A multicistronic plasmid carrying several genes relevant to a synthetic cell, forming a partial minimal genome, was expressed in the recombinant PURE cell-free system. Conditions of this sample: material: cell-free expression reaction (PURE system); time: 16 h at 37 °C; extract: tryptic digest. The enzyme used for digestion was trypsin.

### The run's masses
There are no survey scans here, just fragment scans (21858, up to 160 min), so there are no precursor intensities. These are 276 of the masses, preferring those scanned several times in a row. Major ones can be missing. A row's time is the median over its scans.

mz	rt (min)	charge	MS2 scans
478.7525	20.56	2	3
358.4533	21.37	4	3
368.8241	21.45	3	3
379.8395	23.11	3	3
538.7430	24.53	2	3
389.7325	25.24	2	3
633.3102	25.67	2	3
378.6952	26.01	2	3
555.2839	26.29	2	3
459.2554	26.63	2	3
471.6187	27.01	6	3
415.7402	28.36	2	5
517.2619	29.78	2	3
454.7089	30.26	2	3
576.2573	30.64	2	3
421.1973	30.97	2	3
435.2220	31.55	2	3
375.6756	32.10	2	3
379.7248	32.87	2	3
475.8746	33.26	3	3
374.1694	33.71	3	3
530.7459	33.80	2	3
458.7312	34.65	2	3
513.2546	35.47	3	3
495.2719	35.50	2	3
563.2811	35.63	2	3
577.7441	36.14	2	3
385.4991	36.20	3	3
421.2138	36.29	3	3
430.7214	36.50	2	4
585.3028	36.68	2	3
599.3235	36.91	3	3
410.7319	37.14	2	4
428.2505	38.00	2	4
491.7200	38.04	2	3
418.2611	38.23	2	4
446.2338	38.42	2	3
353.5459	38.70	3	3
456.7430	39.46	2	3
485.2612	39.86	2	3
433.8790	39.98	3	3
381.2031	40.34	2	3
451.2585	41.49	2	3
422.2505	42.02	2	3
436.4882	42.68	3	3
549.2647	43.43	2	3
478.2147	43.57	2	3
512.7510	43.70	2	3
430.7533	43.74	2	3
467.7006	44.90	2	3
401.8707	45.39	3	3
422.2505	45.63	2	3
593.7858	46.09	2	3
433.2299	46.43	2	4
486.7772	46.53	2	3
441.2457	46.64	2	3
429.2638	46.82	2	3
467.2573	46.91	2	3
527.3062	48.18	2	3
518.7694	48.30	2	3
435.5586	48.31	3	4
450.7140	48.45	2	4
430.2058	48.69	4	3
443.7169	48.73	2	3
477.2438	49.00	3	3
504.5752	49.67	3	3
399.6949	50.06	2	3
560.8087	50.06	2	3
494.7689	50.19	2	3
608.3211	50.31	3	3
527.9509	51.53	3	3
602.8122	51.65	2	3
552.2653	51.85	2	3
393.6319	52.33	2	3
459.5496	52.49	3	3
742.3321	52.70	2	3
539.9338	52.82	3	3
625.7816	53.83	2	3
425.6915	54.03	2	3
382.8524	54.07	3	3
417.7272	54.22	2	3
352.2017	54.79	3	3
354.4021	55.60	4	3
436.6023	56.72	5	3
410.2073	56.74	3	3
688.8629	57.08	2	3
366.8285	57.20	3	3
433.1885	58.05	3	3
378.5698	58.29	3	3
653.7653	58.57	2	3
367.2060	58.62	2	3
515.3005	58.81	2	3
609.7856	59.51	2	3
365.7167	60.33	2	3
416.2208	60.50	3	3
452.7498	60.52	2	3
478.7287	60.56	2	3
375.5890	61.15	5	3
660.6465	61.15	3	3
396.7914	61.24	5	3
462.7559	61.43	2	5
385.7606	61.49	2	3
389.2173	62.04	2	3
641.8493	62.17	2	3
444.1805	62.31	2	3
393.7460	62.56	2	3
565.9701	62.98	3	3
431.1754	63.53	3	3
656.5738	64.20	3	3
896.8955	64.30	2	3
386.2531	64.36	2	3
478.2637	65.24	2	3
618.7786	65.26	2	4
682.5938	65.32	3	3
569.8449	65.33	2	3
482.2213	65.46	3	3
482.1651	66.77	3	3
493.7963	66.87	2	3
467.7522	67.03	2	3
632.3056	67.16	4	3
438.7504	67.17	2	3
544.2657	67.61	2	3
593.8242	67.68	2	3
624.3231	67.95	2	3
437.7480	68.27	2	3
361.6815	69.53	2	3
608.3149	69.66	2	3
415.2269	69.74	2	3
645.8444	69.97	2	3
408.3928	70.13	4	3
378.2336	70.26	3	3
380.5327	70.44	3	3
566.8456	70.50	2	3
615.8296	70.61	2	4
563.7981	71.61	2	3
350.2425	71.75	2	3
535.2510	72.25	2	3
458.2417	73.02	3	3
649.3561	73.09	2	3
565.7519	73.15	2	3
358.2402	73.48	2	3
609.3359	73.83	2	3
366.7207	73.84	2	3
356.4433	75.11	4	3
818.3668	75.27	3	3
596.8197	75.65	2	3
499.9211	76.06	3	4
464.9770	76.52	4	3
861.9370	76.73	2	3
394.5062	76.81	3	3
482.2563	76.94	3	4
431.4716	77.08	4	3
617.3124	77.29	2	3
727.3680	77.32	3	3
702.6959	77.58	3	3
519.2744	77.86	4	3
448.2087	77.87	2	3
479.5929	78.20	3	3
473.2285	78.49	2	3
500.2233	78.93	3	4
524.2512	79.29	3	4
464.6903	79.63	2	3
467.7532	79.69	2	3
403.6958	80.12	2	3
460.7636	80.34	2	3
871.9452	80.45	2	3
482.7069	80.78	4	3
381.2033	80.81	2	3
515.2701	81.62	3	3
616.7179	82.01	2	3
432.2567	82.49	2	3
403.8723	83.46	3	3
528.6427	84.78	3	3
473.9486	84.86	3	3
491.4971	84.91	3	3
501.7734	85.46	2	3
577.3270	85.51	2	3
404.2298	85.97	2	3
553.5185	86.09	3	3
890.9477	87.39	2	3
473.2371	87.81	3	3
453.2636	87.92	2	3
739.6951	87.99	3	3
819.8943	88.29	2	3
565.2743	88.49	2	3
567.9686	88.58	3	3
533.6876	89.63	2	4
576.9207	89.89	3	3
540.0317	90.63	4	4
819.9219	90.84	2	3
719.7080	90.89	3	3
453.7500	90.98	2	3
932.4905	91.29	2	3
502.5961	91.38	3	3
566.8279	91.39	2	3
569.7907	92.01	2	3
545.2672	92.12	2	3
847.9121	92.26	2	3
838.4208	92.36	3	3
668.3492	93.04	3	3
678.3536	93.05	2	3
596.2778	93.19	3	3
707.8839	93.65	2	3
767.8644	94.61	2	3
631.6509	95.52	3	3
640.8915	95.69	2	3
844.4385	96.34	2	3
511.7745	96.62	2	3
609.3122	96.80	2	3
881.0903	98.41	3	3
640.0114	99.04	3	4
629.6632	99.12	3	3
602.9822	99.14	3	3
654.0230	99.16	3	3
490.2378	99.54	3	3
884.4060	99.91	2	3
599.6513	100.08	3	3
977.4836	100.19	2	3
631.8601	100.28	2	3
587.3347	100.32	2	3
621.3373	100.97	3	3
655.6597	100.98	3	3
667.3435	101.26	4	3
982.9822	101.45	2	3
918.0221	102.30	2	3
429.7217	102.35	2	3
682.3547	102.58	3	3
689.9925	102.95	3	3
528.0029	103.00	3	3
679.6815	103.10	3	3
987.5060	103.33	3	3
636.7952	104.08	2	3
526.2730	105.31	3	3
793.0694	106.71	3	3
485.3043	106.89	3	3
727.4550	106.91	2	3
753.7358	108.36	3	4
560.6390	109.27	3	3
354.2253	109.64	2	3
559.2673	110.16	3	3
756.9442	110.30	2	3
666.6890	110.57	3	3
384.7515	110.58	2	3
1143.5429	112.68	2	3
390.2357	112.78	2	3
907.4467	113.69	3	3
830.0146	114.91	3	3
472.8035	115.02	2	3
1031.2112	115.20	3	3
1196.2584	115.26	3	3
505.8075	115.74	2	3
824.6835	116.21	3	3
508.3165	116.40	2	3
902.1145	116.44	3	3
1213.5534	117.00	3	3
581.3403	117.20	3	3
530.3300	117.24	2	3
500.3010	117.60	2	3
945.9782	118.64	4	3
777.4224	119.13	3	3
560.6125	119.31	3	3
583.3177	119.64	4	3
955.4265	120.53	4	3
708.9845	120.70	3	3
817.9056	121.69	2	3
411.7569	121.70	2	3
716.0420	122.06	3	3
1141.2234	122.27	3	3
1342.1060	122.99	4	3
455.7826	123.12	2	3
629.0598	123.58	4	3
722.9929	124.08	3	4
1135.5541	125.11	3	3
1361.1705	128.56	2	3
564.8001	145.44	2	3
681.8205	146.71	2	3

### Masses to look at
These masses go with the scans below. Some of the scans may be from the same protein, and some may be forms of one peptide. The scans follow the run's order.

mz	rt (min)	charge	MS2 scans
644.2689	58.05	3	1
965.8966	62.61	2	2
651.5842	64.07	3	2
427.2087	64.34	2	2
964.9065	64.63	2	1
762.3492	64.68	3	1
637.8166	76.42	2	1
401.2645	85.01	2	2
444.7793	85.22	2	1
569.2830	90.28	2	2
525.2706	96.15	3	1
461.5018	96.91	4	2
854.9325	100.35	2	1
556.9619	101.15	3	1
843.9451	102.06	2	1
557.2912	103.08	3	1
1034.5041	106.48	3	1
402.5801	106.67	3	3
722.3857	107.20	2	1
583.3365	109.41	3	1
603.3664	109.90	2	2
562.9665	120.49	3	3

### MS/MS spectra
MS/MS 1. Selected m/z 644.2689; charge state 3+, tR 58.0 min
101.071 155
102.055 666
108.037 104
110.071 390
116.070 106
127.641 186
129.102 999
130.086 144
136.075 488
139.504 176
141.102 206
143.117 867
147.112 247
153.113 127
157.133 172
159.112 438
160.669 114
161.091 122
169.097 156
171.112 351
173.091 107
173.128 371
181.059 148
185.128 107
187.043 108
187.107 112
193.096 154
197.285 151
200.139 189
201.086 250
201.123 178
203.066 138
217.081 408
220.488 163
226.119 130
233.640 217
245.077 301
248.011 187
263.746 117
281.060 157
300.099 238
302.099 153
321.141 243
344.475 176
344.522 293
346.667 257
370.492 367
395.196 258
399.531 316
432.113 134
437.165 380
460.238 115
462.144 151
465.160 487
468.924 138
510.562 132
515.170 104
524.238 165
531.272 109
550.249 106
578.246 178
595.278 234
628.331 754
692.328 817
Fragment annotation:
  147.112 y1 +K
  395.196 y3 +TM[+15.9949]
  524.238 y4 +E
  595.278 y5 +A
  692.328 y6 +P
  346.667 y6²⁺
  245.077 b2 +DE
  302.099 b3 +G
  465.160 b4 +Y
  578.246 b5 +I
  129.102 y1-H2O
  130.086 y1-NH3
  460.238 y4-CH4SO
  628.331 y6-CH4SO
  217.081 a2
  437.165 a4
  550.249 a5
  102.055 imm(E)
  136.075 imm(Y)
Shortlist:
- DEGYISDSGDAEPAETM[+15.9949]K (0.99)

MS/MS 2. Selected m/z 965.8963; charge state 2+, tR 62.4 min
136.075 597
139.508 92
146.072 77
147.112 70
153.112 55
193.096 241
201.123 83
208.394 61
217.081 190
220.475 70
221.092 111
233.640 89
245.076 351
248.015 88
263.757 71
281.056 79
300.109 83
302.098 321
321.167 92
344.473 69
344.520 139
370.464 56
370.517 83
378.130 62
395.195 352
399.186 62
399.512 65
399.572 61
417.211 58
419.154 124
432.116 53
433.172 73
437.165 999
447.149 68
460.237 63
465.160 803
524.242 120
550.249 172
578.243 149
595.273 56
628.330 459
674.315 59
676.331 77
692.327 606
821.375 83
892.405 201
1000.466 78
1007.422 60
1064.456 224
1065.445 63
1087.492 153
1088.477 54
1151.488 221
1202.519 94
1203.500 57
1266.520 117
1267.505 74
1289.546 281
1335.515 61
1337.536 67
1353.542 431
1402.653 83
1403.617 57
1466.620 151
Same neutral mass as scan 1, at another charge, but 4 min later. Shared peaks include that scan's b3, b4, b5, y1, y3, y4, y5 and y6.
Fragment annotation:
  147.112 y1 +K
  395.195 y3 +TM[+15.9949]
  524.242 y4 +E
  595.273 y5 +A
  692.327 y6 +P
  821.375 y7 +E
  892.405 y8 +A
  1007.422 y9 +D
  1064.456 y10 +G
  1151.488 y11 +S
  1266.520 y12 +D
  1353.542 y13 +S
  1466.620 y14 +I
  245.076 b2 +DE
  302.098 b3 +G
  465.160 b4 +Y
  578.243 b5 +I
  460.237 y4-CH4SO
  628.330 y6-CH4SO
  674.315 y6-H2O
  1087.492 y11-CH4SO
  1202.519 y12-CH4SO
  1289.546 y13-CH4SO
  1335.515 y13-H2O
  447.149 b4-H2O
  217.081 a2
  437.165 a4
  550.249 a5
  193.096 GY-CO internal
  201.123 IS internal
  221.092 GY internal
  378.130 ETM[+15.9949] internal
  399.186 PAET internal
  136.075 imm(Y)
Shortlist:
- DEGYISDSGDAEPAETM[+15.9949]K (0.99)

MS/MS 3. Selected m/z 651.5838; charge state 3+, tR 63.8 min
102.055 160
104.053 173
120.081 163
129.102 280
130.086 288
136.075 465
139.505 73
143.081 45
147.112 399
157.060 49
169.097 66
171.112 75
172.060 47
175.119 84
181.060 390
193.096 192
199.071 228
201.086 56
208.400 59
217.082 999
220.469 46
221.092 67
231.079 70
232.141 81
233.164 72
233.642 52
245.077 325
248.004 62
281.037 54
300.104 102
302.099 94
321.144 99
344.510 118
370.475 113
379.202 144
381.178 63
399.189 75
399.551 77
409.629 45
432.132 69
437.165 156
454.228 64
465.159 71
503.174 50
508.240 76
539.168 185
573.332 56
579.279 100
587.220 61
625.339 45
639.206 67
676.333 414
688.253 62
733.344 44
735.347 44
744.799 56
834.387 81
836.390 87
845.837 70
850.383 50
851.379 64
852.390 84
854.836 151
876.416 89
Compared with scan 1, this peptide measures about 21.94 Da heavier. Shared peaks include that scan's b2, b3, b4 and y1.
Fragment annotation:
  147.112 y1 +K
  379.202 y3 +TM
  508.240 y4 +E
  579.279 y5 +A
  676.333 y6 +P
  876.416 y8 +AE
  688.253 y13²⁺
  744.799 y14²⁺ +I
  854.836 y16²⁺ +GY
  245.077 b2 +DE
  302.099 b3 +G
  465.159 b4 +Y
  129.102 y1-H2O
  130.086 y1-NH3
  845.837 y16-H2O²⁺
  217.082 a2
  437.165 a4
  169.097 PA internal
  193.096 GY-CO internal
  201.086 AE internal
  221.092 GY internal
  399.189 PAET internal
  102.055 imm(E)
  104.053 imm(M)
  136.075 imm(Y)
Shortlist:
- DEGYISDSGDAEPAETMK and a calcium ion in place of two protons (+37.947 Da), position not fixed by the fragments (0.90)

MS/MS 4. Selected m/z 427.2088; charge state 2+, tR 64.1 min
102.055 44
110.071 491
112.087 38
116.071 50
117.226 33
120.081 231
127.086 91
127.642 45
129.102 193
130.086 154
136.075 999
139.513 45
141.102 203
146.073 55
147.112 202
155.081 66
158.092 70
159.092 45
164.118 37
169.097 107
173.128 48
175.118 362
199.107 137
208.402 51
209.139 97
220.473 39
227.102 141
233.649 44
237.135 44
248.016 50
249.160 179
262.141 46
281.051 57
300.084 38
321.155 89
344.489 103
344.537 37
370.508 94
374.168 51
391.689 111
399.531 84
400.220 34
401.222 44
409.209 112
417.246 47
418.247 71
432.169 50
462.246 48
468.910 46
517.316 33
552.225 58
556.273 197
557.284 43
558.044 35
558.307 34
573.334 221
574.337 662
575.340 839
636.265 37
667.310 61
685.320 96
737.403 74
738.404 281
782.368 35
Fragment annotation:
  147.112 y1 +K
  262.141 y2 +D
  409.209 y3 +F
  556.273 y4 +F
  685.320 y5 +E
  782.368 y6 +P
  391.689 y6²⁺
  169.097 b2 +AP
  129.102 y1-H2O
  130.086 y1-NH3
  667.310 y5-H2O
  141.102 a2
  102.055 imm(E)
  120.081 imm(F)
Shortlist:
- APEFFDK (0.99)

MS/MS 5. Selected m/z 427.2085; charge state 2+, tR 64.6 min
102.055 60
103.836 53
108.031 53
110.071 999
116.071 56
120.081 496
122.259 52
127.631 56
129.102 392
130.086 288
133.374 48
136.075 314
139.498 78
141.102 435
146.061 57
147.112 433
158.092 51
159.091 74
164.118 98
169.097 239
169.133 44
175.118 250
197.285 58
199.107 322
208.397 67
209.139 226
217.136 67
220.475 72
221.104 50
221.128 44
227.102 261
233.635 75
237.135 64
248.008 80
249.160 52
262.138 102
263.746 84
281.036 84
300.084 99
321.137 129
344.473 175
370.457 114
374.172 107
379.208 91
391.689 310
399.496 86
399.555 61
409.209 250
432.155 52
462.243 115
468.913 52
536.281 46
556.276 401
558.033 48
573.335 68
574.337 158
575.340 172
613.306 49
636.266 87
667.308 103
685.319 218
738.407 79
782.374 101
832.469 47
Same precursor as scan 4. The peaks in common include scan 4's b2, y1, y2, y3, y4, y5, y6 and y6²⁺.
Fragment annotation:
  147.112 y1 +K
  262.138 y2 +D
  409.209 y3 +F
  556.276 y4 +F
  685.319 y5 +E
  782.374 y6 +P
  391.689 y6²⁺
  169.097 b2 +AP
  129.102 y1-H2O
  130.086 y1-NH3
  667.308 y5-H2O
  141.102 a2
  374.172 PEF internal
  636.266 PEFFD internal
  102.055 imm(E)
  120.081 imm(F)
Shortlist:
- APEFFDK (0.99)

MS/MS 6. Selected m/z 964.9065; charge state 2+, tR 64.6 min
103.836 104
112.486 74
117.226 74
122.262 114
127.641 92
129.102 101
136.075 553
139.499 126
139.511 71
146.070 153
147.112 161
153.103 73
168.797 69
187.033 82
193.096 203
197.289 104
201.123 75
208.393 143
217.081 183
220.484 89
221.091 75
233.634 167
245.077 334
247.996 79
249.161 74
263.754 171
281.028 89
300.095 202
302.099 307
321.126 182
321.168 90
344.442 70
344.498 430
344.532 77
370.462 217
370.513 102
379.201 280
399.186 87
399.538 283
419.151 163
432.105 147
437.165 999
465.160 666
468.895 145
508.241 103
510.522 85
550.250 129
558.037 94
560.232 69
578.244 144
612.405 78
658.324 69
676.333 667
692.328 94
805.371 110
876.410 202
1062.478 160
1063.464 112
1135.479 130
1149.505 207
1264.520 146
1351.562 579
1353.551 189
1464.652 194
Fragment annotation: none made
Shortlist: not identified

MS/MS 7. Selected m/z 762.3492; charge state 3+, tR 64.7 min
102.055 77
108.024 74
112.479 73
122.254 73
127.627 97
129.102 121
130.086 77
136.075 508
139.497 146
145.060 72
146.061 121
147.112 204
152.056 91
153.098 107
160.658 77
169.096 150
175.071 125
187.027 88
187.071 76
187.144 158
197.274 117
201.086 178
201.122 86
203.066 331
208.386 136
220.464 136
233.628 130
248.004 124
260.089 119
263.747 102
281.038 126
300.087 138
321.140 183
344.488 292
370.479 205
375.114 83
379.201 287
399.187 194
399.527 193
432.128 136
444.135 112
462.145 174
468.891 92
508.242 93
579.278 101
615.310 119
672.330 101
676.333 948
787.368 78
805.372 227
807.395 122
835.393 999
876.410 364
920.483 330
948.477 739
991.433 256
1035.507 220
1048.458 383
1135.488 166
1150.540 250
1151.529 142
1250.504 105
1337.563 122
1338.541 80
Relative to scan 3, the neutral mass is about 332.30 Da heavier. The peaks in common include scan 3's y1, y3, y4, y5, y6 and y8.
Fragment annotation:
  147.112 y1 +K
  379.201 y3 +TM
  508.242 y4 +E
  579.278 y5 +A
  676.333 y6 +P
  805.372 y7 +E
  876.410 y8 +A
  991.433 y9 +D
  1048.458 y10 +G
  1135.488 y11 +S
  1250.504 y12 +D
  1337.563 y13 +S
  615.310 b5
  672.330 b6 +G
  835.393 b7 +Y
  948.477 b8 +I
  1035.507 b9 +S
  1150.540 b10 +D
  129.102 y1-H2O
  130.086 y1-NH3
  787.368 y7-H2O
  187.144 a2
  807.395 a7
  920.483 a8
  145.060 SG internal
  169.096 PA internal
  175.071 SD-CO internal
  187.071 EG internal
  201.086 AE internal
  201.122 IS internal
  203.066 SD internal
  260.089 DSG internal
  375.114 DSGD internal
  399.187 PAET internal
  102.055 imm(E)
  136.075 imm(Y)
Shortlist:
- TLRDEGYISDSGDAEPAETMK (0.99)

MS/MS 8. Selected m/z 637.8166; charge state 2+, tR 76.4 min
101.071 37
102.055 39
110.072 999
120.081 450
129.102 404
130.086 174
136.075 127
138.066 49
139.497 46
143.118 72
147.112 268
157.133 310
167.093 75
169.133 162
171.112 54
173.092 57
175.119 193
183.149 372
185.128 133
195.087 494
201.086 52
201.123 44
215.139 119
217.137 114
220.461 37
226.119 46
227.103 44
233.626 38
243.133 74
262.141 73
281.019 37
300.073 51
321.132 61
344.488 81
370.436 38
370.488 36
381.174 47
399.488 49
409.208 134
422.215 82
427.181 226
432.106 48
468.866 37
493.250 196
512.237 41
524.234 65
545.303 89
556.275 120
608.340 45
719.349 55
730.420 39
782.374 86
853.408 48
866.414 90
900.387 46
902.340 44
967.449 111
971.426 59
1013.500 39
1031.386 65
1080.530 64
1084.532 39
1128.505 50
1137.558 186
Against scan 4, this peptide measures about 421.22 Da heavier. Recurring here: scan 4's y1, y2, y3, y4 and y6.
Fragment annotation:
  147.112 y1 +K
  262.141 y2 +D
  409.208 y3 +F
  556.275 y4 +F
  782.374 y6 +PE
  853.408 y7 +A
  967.449 y8 +N
  1080.530 y9 +I
  1137.558 y10 +G
  195.087 b2 +HG
  422.215 b4 +IN
  493.250 b5 +A
  719.349 b7 +PE
  866.414 b8 +F
  1128.505 b10 +FD
  129.102 y1-H2O
  130.086 y1-NH3
  167.093 a2
  143.118 GI-CO internal
  171.112 GI internal
  227.103 PE internal
  102.055 imm(E)
  110.072 imm(H)
  120.081 imm(F)
Shortlist:
- HGINAPEFFDK (0.90)

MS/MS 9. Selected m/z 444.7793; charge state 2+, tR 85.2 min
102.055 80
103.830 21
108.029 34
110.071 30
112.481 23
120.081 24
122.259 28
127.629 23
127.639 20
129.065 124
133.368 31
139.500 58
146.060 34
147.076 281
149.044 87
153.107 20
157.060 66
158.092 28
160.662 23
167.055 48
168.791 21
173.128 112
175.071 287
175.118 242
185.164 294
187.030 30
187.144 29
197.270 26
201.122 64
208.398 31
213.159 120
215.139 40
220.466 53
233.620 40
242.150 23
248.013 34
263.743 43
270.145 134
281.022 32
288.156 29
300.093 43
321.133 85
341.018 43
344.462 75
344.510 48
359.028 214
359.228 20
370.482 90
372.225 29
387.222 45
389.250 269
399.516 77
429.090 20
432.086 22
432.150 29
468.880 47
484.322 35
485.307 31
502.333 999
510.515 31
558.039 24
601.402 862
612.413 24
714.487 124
Fragment annotation:
  175.118 y1 +R
  389.250 y3 +TL
  502.333 y4 +L
  601.402 y5 +V
  714.487 y6 +L
  175.071 b2 +SS
  288.156 b3 +L
  387.222 b4 +V
  158.092 y1-NH3
  372.225 y3-NH3
  484.322 y4-H2O
  485.307 y4-NH3
  157.060 b2-H2O
  270.145 b3-H2O
  147.076 a2
  359.228 a4
  173.128 SL-CO internal
  185.164 LV-CO internal
  187.144 LT-CO internal
  201.122 SL internal
  213.159 LV internal
  215.139 LT internal
Shortlist:
- SSLVLTLR (0.99)

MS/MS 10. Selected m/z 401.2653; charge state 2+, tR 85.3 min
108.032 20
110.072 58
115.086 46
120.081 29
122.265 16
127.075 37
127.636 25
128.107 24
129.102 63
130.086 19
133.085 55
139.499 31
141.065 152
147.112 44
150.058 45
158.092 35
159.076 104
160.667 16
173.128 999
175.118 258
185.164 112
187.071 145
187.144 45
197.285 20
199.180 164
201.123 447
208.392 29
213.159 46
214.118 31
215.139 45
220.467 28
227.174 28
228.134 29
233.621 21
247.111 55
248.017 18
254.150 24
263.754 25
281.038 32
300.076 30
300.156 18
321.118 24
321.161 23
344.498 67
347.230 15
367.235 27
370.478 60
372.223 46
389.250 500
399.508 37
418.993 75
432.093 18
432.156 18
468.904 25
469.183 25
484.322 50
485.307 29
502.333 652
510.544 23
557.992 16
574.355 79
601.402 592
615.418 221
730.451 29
Compared with scan 9, this peptide measures about 87.03 Da lighter. The peaks in common include scan 9's y1, y3, y4 and y5. Shifted by that mass: that scan's b3 to 201.123 (b2 here).
Fragment annotation:
  175.118 y1 +R
  389.250 y3 +TL
  502.333 y4 +L
  601.402 y5 +V
  201.123 b2 +SL
  158.092 y1-NH3
  372.223 y3-NH3
  484.322 y4-H2O
  485.307 y4-NH3
  173.128 a2
  185.164 LV-CO internal
  187.144 LT-CO internal
  213.159 LV internal
  215.139 LT internal
Shortlist:
- SLVLTLR (0.95)

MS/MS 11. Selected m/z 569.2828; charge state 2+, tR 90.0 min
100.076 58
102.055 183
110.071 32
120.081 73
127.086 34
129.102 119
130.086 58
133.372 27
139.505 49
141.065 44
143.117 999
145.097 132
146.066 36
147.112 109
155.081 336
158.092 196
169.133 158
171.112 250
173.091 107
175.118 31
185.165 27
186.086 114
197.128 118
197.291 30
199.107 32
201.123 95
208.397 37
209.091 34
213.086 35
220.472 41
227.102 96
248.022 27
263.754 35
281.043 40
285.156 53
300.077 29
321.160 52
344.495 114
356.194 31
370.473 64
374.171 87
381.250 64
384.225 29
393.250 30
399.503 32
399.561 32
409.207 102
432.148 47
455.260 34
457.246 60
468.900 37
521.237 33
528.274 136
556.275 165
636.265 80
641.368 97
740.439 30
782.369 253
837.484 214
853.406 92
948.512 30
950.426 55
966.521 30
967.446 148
Compared with scan 8, the neutral mass is about 137.07 Da lighter. Shared peaks include that scan's y1, y3, y4, y6, y7 and y8. Moved by the same mass: that scan's b4 to 285.156 (b3 here).
Fragment annotation:
  147.112 y1 +K
  409.207 y3 +FD
  556.275 y4 +F
  782.369 y6 +PE
  853.406 y7 +A
  967.446 y8 +N
  171.112 b2 +GI
  285.156 b3 +N
  356.194 b4 +A
  129.102 y1-H2O
  130.086 y1-NH3
  950.426 y8-NH3
  143.117 a2
  374.171 PEF internal
  521.237 PEFF internal
  636.265 PEFFD internal
  102.055 imm(E)
  120.081 imm(F)
Shortlist:
- GINAPEFFDK (0.99)

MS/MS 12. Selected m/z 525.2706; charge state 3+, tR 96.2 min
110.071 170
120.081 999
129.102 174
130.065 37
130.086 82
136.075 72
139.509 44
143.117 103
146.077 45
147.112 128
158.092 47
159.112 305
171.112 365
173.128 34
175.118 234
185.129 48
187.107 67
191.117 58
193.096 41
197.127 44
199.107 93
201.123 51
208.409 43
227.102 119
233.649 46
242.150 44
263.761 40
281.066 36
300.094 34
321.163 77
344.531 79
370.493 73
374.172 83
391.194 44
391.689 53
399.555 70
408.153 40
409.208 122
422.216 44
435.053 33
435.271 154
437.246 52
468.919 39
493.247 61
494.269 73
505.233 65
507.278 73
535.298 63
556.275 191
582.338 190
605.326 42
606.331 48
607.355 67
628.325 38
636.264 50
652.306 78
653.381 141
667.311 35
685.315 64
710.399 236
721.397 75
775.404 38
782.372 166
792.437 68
Relative to scan 8, the neutral mass is about 299.17 Da heavier. Recurring here: that scan's y1, y3, y4 and y6. Moved by the same mass: scan 8's b2 to 494.269 (b5 here), b4 to 721.397 (b7 here), b5 to 792.437 (b8 here).
Fragment annotation:
  147.112 y1 +K
  409.208 y3 +FD
  556.275 y4 +F
  685.315 y5 +E
  782.372 y6 +P
  391.689 y6²⁺
  187.107 b2 +SV
  437.246 b4 +LH
  494.269 b5 +G
  607.355 b6 +I
  721.397 b7 +N
  792.437 b8 +A
  129.102 y1-H2O
  130.086 y1-NH3
  391.194 y3-H2O
  667.311 y5-H2O
  775.404 b8-NH3
  159.112 a2
  143.117 GI-CO internal
  171.112 GI internal
  199.107 PE-CO internal
  227.102 PE internal
  374.172 PEF internal
  422.216 HGIN internal
  636.264 PEFFD internal
  110.071 imm(H)
  120.081 imm(F)
Shortlist:
- SVLHGINAPEFFDK (0.99)

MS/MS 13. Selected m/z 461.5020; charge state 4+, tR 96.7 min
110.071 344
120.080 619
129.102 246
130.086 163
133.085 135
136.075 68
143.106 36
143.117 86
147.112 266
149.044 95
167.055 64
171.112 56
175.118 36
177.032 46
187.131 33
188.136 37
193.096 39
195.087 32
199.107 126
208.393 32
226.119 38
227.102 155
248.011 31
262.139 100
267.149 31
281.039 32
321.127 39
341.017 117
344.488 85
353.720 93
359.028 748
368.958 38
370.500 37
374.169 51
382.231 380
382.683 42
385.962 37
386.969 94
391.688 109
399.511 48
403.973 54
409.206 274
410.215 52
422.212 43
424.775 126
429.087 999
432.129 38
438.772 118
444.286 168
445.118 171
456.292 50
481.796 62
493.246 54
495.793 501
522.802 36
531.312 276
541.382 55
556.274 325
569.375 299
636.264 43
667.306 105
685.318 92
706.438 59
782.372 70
Compared with scan 12, the neutral mass is about 269.19 Da heavier. The peaks in common include scan 12's y1, y3, y4, y5, y6 and y6²⁺. Moved by the same mass: scan 12's b2 to 456.292 (b4 here), b4 to 706.438 (b6 here).
Fragment annotation:
  147.112 y1 +K
  262.139 y2 +D
  409.206 y3 +F
  556.274 y4 +F
  685.318 y5 +E
  782.372 y6 +P
  391.688 y6²⁺
  456.292 b4
  569.375 b5 +L
  706.438 b6 +H
  353.720 b6²⁺
  382.231 b7²⁺ +G
  438.772 b8²⁺ +I
  495.793 b9²⁺ +N
  531.312 b10²⁺ +A
  129.102 y1-H2O
  130.086 y1-NH3
  667.306 y5-H2O
  382.683 y6-H2O²⁺
  522.802 b10-NH3²⁺
  541.382 a5
  143.117 GI-CO internal
  171.112 GI internal
  195.087 HG internal
  199.107 PE-CO internal
  227.102 PE internal
  374.169 PEF internal
  422.212 HGIN internal
  636.264 PEFFD internal
  110.071 imm(H)
  120.080 imm(F)
Shortlist:
- RLSVLHGINAPEFFDK (0.99)

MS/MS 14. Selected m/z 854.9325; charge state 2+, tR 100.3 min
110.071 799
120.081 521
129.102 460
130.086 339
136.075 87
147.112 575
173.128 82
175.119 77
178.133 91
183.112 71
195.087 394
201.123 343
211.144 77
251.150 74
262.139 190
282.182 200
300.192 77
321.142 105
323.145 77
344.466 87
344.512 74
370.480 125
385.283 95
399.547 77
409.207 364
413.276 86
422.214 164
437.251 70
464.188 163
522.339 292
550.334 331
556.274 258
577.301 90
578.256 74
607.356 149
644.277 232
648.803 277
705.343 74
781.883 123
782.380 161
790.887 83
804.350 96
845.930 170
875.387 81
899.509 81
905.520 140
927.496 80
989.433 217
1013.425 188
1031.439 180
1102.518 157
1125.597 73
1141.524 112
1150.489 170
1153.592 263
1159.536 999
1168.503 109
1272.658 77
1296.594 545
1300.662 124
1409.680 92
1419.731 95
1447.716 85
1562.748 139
Compared with scan 13, the neutral mass is about 134.13 Da lighter. The peaks in common include that scan's y1, y2, y3 and y4.
Fragment annotation:
  147.112 y1 +K
  262.139 y2 +D
  409.207 y3 +F
  556.274 y4 +F
  804.350 y6 +PE[+21.9819]
  875.387 y7 +A
  989.433 y8 +N
  1102.518 y9 +I
  1159.536 y10 +G
  1296.594 y11 +H
  648.803 y11²⁺
  1409.680 y12 +L
  705.343 y12²⁺
  201.123 b2 +LS
  300.192 b3 +V
  413.276 b4 +L
  550.334 b5 +H
  607.356 b6 +G
  905.520 b9 +INA
  1153.592 b11 +PE[+21.9819]
  577.301 b11²⁺
  1300.662 b12 +F
  1447.716 b13 +F
  1562.748 b14 +D
  781.883 b14²⁺
  129.102 y1-H2O
  130.086 y1-NH3
  1141.524 y10-H2O
  183.112 b2-H2O
  282.182 b3-H2O
  173.128 a2
  385.283 a4
  522.339 a5
  1125.597 a11
  1419.731 a13
  845.930 p-H2O²⁺
  195.087 HG internal
  251.150 LH internal
  422.214 HGIN internal
  437.251 SVLH internal
  110.071 imm(H)
  120.081 imm(F)
  782.380 b14²⁺ M+1
Shortlist:
- LSVLHGINAPEFFDK with a sodium ion in place of a proton (+21.982 Da) (unlocalised) (0.90)

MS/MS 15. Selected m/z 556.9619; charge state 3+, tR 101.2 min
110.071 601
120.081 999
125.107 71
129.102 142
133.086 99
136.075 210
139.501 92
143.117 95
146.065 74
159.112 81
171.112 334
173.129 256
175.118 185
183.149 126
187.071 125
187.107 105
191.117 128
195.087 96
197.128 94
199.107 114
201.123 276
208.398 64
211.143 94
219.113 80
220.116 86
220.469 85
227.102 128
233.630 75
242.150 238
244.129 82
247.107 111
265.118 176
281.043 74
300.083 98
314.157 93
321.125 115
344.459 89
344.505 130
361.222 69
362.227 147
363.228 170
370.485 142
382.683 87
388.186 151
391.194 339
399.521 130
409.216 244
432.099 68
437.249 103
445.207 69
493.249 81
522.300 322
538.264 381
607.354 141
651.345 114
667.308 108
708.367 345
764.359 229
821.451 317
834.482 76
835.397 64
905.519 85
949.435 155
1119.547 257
Compared with scan 14, the neutral mass is about 39.99 Da lighter. Recurring here: scan 14's b2, b6 and b9. Moved by the same mass: that scan's y6 to 764.359, y7 to 835.397, y8 to 949.435, y10 to 1119.547.
Fragment annotation:
  244.129 y2 +D[-18.0106]K
  391.194 y3 +F
  538.264 y4 +F
  667.308 y5 +E
  764.359 y6 +P
  382.683 y6²⁺
  835.397 y7 +A
  949.435 y8 +N
  1119.547 y10 +GI
  201.123 b2 +LS
  607.354 b6
  834.482 b8 +IN
  905.519 b9 +A
  129.102 y1-H2O
  227.102 y2-NH3
  173.129 a2
  143.117 GI-CO internal
  159.112 SV-CO internal
  171.112 GI internal
  187.107 SV internal
  195.087 HG internal
  437.249 SVLH internal
  445.207 APEF internal
  110.071 imm(H)
  120.081 imm(F)
Shortlist:
- LSVLHGINAPEFFD[-18.0106]K (0.90)

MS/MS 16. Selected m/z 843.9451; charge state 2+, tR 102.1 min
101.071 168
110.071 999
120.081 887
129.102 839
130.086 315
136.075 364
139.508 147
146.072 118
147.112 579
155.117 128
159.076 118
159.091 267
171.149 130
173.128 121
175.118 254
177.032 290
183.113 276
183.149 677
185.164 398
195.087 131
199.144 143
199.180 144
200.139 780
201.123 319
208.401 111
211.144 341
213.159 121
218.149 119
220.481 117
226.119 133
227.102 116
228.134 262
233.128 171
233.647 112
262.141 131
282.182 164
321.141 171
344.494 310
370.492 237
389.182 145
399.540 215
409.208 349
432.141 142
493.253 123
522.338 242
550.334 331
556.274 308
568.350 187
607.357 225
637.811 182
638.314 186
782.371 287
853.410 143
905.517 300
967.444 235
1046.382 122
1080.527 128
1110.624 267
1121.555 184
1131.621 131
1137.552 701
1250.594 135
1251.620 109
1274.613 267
Compared with scan 15, this peptide measures about 18.01 Da heavier. Recurring here: scan 15's b2, b6 and b9. Moved by the same mass: that scan's y2 to 262.141, y3 to 409.208, y4 to 556.274, y6 to 782.371, y7 to 853.410.
Fragment annotation:
  147.112 y1 +K
  262.141 y2 +D
  409.208 y3 +F
  556.274 y4 +F
  782.371 y6 +PE
  853.410 y7 +A
  967.444 y8 +N
  1080.527 y9 +I
  1137.552 y10 +G
  1274.613 y11 +H
  637.811 y11²⁺
  201.123 b2 +LS
  550.334 b5 +VLH
  607.357 b6 +G
  905.517 b9 +INA
  1131.621 b11 +PE
  129.102 y1-H2O
  130.086 y1-NH3
  183.113 b2-H2O
  282.182 b3-H2O
  173.128 a2
  522.338 a5
  185.164 VL-CO internal
  195.087 HG internal
  200.139 IN-CO internal
  213.159 VL internal
  227.102 PE internal
  228.134 IN internal
  110.071 imm(H)
  120.081 imm(F)
  638.314 y11²⁺ M+1
Shortlist:
- LSVLHGINAPEFFDK (0.99)

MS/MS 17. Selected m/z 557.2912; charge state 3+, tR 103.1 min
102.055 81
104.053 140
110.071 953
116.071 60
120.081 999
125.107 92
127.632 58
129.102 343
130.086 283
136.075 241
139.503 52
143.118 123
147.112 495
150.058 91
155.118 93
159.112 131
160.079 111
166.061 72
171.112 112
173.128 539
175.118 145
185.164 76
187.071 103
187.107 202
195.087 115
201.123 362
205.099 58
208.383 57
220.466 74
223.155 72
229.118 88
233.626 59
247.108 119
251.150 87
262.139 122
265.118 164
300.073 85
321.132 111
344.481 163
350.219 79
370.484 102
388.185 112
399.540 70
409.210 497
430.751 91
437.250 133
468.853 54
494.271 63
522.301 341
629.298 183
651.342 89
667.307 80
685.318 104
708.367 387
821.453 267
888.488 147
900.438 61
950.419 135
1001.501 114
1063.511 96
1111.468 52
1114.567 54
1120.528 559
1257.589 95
Compared with scan 16, this peptide measures about 17.02 Da lighter. The peaks in common include that scan's b2, y1, y2 and y3. Moved by the same mass: that scan's b9 to 888.488, y8 to 950.419, y9 to 1063.511, y10 to 1120.528, y11 to 1257.589.
Fragment annotation:
  147.112 y1 +K
  262.139 y2 +D
  409.210 y3 +F
  685.318 y5 +EF
  950.419 y8 +N[-17.0265]AP
  1063.511 y9 +I
  1120.528 y10 +G
  1257.589 y11 +H
  629.298 y11²⁺
  201.123 b2 +LS
  888.488 b9
  129.102 y1-H2O
  130.086 y1-NH3
  667.307 y5-H2O
  173.128 a2
  143.118 GI-CO internal
  159.112 SV-CO internal
  171.112 GI internal
  187.107 SV internal
  195.087 HG internal
  223.155 LH-CO internal
  251.150 LH internal
  350.219 VLH internal
  437.250 SVLH internal
  102.055 imm(E)
  110.071 imm(H)
  120.081 imm(F)
Shortlist:
- LSVLHGIN[-17.0265]APEFFDK (0.70)

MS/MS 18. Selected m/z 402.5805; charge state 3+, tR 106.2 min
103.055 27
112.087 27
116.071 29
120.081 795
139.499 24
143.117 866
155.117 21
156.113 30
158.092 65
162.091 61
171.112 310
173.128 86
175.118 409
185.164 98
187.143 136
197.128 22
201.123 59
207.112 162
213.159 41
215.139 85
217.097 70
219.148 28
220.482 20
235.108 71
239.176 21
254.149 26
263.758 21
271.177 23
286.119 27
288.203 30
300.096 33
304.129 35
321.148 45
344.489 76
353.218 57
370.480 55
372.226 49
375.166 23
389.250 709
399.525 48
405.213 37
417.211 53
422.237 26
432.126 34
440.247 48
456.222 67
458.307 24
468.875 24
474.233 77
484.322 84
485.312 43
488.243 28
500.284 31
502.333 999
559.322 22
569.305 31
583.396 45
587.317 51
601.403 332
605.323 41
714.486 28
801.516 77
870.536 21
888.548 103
Compared with scan 9, this peptide measures about 317.18 Da heavier. Recurring here: scan 9's y1, y3, y4, y5 and y6. Shifted by that mass: scan 9's b3 to 605.323 (b6 here).
Fragment annotation:
  175.118 y1 +R
  288.203 y2 +L
  389.250 y3 +T
  502.333 y4 +L
  601.403 y5 +V
  714.486 y6 +L
  801.516 y7 +S
  888.548 y8 +S
  171.112 b2 +AV
  405.213 b4 +FS
  605.323 b6 +SL
  158.092 y1-NH3
  271.177 y2-NH3
  372.226 y3-NH3
  484.322 y4-H2O
  485.312 y4-NH3
  583.396 y5-H2O
  870.536 y8-H2O
  474.233 b5-H2O
  587.317 b6-H2O
  143.117 a2
  173.128 SL-CO internal
  185.164 LV-CO internal
  187.143 LT-CO internal
  197.128 LT-H2O internal
  201.123 SL internal
  207.112 FS-CO internal
  213.159 LV internal
  215.139 LT internal
  217.097 FS-H2O internal
  235.108 FS internal
  112.087 imm(R-NH3)
  120.081 imm(F)
Shortlist:
- AVFSSLVLTLR (0.99)

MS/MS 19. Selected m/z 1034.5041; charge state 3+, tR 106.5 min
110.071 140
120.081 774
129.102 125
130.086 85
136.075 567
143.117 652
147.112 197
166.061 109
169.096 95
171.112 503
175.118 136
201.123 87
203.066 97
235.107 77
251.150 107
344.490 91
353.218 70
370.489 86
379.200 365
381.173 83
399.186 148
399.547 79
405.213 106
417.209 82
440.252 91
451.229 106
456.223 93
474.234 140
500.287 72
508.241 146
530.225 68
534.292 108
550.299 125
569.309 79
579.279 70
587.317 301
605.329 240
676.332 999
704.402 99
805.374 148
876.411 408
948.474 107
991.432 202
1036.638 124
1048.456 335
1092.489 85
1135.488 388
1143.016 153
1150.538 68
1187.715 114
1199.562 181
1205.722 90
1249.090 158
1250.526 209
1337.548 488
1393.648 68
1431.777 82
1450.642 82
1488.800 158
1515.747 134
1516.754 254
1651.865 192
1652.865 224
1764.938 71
Against scan 7, this peptide measures about 816.46 Da heavier. The peaks in common include that scan's y6, y7, y8, y9, y10, y11, y12 and y13. Shifted by that mass: scan 7's b5 to 1431.777 (b13 here), b6 to 1488.800 (b14 here), b7 to 1651.865 (b15 here), b8 to 1764.938 (b16 here).
Fragment annotation:
  147.112 y1 +K
  379.200 y3 +TM
  508.241 y4 +E
  579.279 y5 +A
  676.332 y6 +P
  805.374 y7 +E
  876.411 y8 +A
  991.432 y9 +D
  1048.456 y10 +G
  1135.488 y11 +S
  1250.526 y12 +D
  1337.548 y13 +S
  1450.642 y14 +I
  1092.489 y20²⁺
  1143.016 y21²⁺ +T
  1199.562 y22²⁺ +L
  1249.090 y23²⁺ +V
  1515.747 y28²⁺
  171.112 b2 +AV
  405.213 b4 +FS
  605.329 b6 +SL
  704.402 b7 +V
  1187.715 b11
  1431.777 b13 +DE
  1488.800 b14 +G
  1651.865 b15 +Y
  1764.938 b16 +I
  129.102 y1-H2O
  130.086 y1-NH3
  474.234 b5-H2O
  587.317 b6-H2O
  143.117 a2
  169.096 PA internal
  201.123 SL internal
  203.066 SD internal
  235.107 FS internal
  399.186 PAET internal
  530.225 PAETM internal
  120.081 imm(F)
  136.075 imm(Y)
  1652.865 b15 M+1
Shortlist:
- AVFSSLVLTLRDEGYISDSGDAEPAETMK (0.99)

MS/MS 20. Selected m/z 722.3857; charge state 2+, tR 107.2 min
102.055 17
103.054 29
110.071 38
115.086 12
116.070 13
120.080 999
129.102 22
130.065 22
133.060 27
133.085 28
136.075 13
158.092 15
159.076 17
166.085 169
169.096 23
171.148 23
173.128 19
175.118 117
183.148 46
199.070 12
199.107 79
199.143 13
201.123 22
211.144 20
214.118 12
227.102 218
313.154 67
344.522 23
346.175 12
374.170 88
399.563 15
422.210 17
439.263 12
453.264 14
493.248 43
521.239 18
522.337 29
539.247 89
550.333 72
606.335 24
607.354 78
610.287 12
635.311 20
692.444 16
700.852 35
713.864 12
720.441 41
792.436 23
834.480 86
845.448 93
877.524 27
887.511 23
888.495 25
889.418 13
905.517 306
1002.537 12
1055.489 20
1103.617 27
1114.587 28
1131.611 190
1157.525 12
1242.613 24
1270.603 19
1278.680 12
Relative to scan 16, this peptide measures about 243.12 Da lighter. Shared peaks include that scan's b2, b5, b6, b9 and b11. Shifted by that mass: scan 16's y3 to 166.085 (y1 here), y4 to 313.154 (y2 here), y6 to 539.247 (y4 here), y7 to 610.287 (y5 here).
Fragment annotation:
  166.085 y1 +F
  313.154 y2 +F
  539.247 y4 +PE
  610.287 y5 +A
  201.123 b2 +LS
  550.333 b5 +VLH
  607.354 b6 +G
  720.441 b7 +I
  834.480 b8 +N
  905.517 b9 +A
  453.264 b9²⁺
  1131.611 b11 +PE
  1278.680 b12 +F
  521.239 y4-H2O
  887.511 b9-H2O
  888.495 b9-NH3
  1114.587 b11-NH3
  173.128 a2
  522.337 a5
  692.444 a7
  877.524 a9
  1103.617 a11
  713.864 p-NH3²⁺
  169.096 AP internal
  199.107 PE-CO internal
  227.102 PE internal
  374.170 PEF internal
  422.210 HGIN internal
  102.055 imm(E)
  110.071 imm(H)
  120.080 imm(F)
Shortlist:
- LSVLHGINAPEFF (0.99)

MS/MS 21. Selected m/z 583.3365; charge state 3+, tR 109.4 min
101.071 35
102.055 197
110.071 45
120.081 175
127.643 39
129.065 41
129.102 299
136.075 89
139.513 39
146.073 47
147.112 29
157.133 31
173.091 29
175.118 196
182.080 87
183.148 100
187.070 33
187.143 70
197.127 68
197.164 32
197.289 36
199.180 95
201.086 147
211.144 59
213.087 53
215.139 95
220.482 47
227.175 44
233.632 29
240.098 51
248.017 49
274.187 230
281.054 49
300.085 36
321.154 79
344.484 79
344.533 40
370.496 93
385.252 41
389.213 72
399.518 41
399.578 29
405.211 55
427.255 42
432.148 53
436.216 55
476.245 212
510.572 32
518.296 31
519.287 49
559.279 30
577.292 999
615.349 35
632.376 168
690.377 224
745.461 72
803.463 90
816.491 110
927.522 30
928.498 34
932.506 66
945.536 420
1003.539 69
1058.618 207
Fragment annotation:
  175.118 y1 +R
  274.187 y2 +V
  389.213 y3 +D
  476.245 y4 +S
  577.292 y5 +T
  690.377 y6 +I
  803.463 y7 +L
  932.506 y8 +E
  1003.539 y9 +A
  615.349 y11²⁺ +LL
  519.287 b4
  632.376 b5 +L
  745.461 b6 +L
  816.491 b7 +A
  945.536 b8 +E
  1058.618 b9 +L
  559.279 y5-H2O
  211.144 b2-NH3
  927.522 b8-H2O
  928.498 b8-NH3
  173.091 AE-CO internal
  187.143 IT-CO internal
  197.127 IT-H2O internal
  199.180 LL-CO internal
  201.086 AE internal
  215.139 IT internal
  227.175 LL internal
  405.211 YQL internal
  427.255 LLAE internal
  518.296 YQLL internal
  101.071 imm(Q)
  102.055 imm(E)
  136.075 imm(Y)
Shortlist:
- KVYQLLAELITSDVR (0.99)

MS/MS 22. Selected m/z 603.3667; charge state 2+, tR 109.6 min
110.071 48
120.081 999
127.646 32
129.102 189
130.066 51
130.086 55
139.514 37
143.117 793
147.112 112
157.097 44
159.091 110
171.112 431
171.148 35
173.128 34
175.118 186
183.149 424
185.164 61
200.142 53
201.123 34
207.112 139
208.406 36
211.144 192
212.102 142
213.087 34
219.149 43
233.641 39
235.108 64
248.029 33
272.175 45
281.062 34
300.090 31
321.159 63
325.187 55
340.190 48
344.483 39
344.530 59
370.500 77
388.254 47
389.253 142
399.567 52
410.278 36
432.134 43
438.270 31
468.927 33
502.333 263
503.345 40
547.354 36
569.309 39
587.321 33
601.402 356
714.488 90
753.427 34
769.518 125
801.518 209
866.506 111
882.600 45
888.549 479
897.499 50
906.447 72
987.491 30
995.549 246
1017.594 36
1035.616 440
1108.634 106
Same neutral mass as scan 18, at another charge, but 3 min later. Recurring here: that scan's b2, y1, y3, y4, y5, y6, y7 and y8.
Fragment annotation:
  175.118 y1 +R
  389.253 y3 +TL
  502.333 y4 +L
  601.402 y5 +V
  714.488 y6 +L
  801.518 y7 +S
  888.549 y8 +S
  1035.616 y9 +F
  171.112 b2 +AV
  587.321 b6-H2O
  143.117 a2
  173.128 SL-CO internal
  201.123 SL internal
  207.112 FS-CO internal
  235.108 FS internal
  120.081 imm(F)
Shortlist:
- AVFSSLVLTLR (0.99)

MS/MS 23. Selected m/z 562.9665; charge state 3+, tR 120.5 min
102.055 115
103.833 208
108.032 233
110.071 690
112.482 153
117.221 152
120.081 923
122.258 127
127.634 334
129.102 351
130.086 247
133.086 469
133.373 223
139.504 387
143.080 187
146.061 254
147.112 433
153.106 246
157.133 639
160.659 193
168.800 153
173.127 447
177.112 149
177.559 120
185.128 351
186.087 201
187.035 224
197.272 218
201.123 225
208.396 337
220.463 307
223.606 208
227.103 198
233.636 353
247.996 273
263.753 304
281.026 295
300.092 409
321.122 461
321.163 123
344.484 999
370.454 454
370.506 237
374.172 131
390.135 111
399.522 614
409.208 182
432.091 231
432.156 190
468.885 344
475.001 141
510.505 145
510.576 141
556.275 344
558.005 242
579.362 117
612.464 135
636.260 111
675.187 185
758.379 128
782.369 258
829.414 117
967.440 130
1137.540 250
Same neutral mass as scan 16, at another charge, but 18 min later. The peaks in common include that scan's b2, y1, y3, y4, y6, y8 and y10.
Fragment annotation:
  147.112 y1 +K
  409.208 y3 +FD
  556.275 y4 +F
  782.369 y6 +PE
  967.440 y8 +NA
  1137.540 y10 +GI
  201.123 b2 +LS
  129.102 y1-H2O
  130.086 y1-NH3
  173.127 a2
  374.172 PEF internal
  636.260 PEFFD internal
  102.055 imm(E)
  110.071 imm(H)
  120.081 imm(F)
Shortlist:
- LSVLHGINAPEFFDK (0.99)

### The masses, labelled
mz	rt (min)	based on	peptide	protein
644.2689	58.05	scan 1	DEGYISDSGDAEPAETM[+15.9949]K	plsB
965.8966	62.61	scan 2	DEGYISDSGDAEPAETM[+15.9949]K	plsB
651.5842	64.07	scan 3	DEGYISDSGDAEPAETMK + a calcium ion in place of two protons (+37.947 Da) (site open)	plsB
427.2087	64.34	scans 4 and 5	APEFFDK	plsB
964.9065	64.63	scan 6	unassigned	-
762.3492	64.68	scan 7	TLRDEGYISDSGDAEPAETMK	plsB
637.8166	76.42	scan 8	HGINAPEFFDK	plsB
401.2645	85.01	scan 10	SLVLTLR	plsB
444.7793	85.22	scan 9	SSLVLTLR	plsB
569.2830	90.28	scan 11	GINAPEFFDK	plsB
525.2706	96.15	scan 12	SVLHGINAPEFFDK	plsB
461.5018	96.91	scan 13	RLSVLHGINAPEFFDK	plsB
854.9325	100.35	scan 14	LSVLHGINAPEFFDK + a sodium ion in place of a proton (+21.982 Da) (site open)	plsB
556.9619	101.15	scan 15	LSVLHGINAPEFFD[-18.0106]K	plsB
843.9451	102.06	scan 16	LSVLHGINAPEFFDK	plsB
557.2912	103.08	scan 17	LSVLHGIN[-17.0265]APEFFDK (uncertain)	plsB, if the peptide is right
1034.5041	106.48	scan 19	AVFSSLVLTLRDEGYISDSGDAEPAETMK	plsB
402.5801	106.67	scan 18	AVFSSLVLTLR	plsB
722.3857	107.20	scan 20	LSVLHGINAPEFF	plsB
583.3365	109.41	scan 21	KVYQLLAELITSDVR	plsB
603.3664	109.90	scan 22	AVFSSLVLTLR	plsB
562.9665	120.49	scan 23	LSVLHGINAPEFFDK	plsB

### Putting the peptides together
- Scans 1, 2, 3, 4, 5, 7, 8, 9, 10, 11, 12, 13, 14, 15, 16, 18, 19, 20, 21, 22 and 23: 14 peptides of Glycerol-3-phosphate acyltransferase (plsB, P0A7A7, Escherichia coli). These scans cover residues 738-796 of its 807 residues. Scan 17 may belong here too.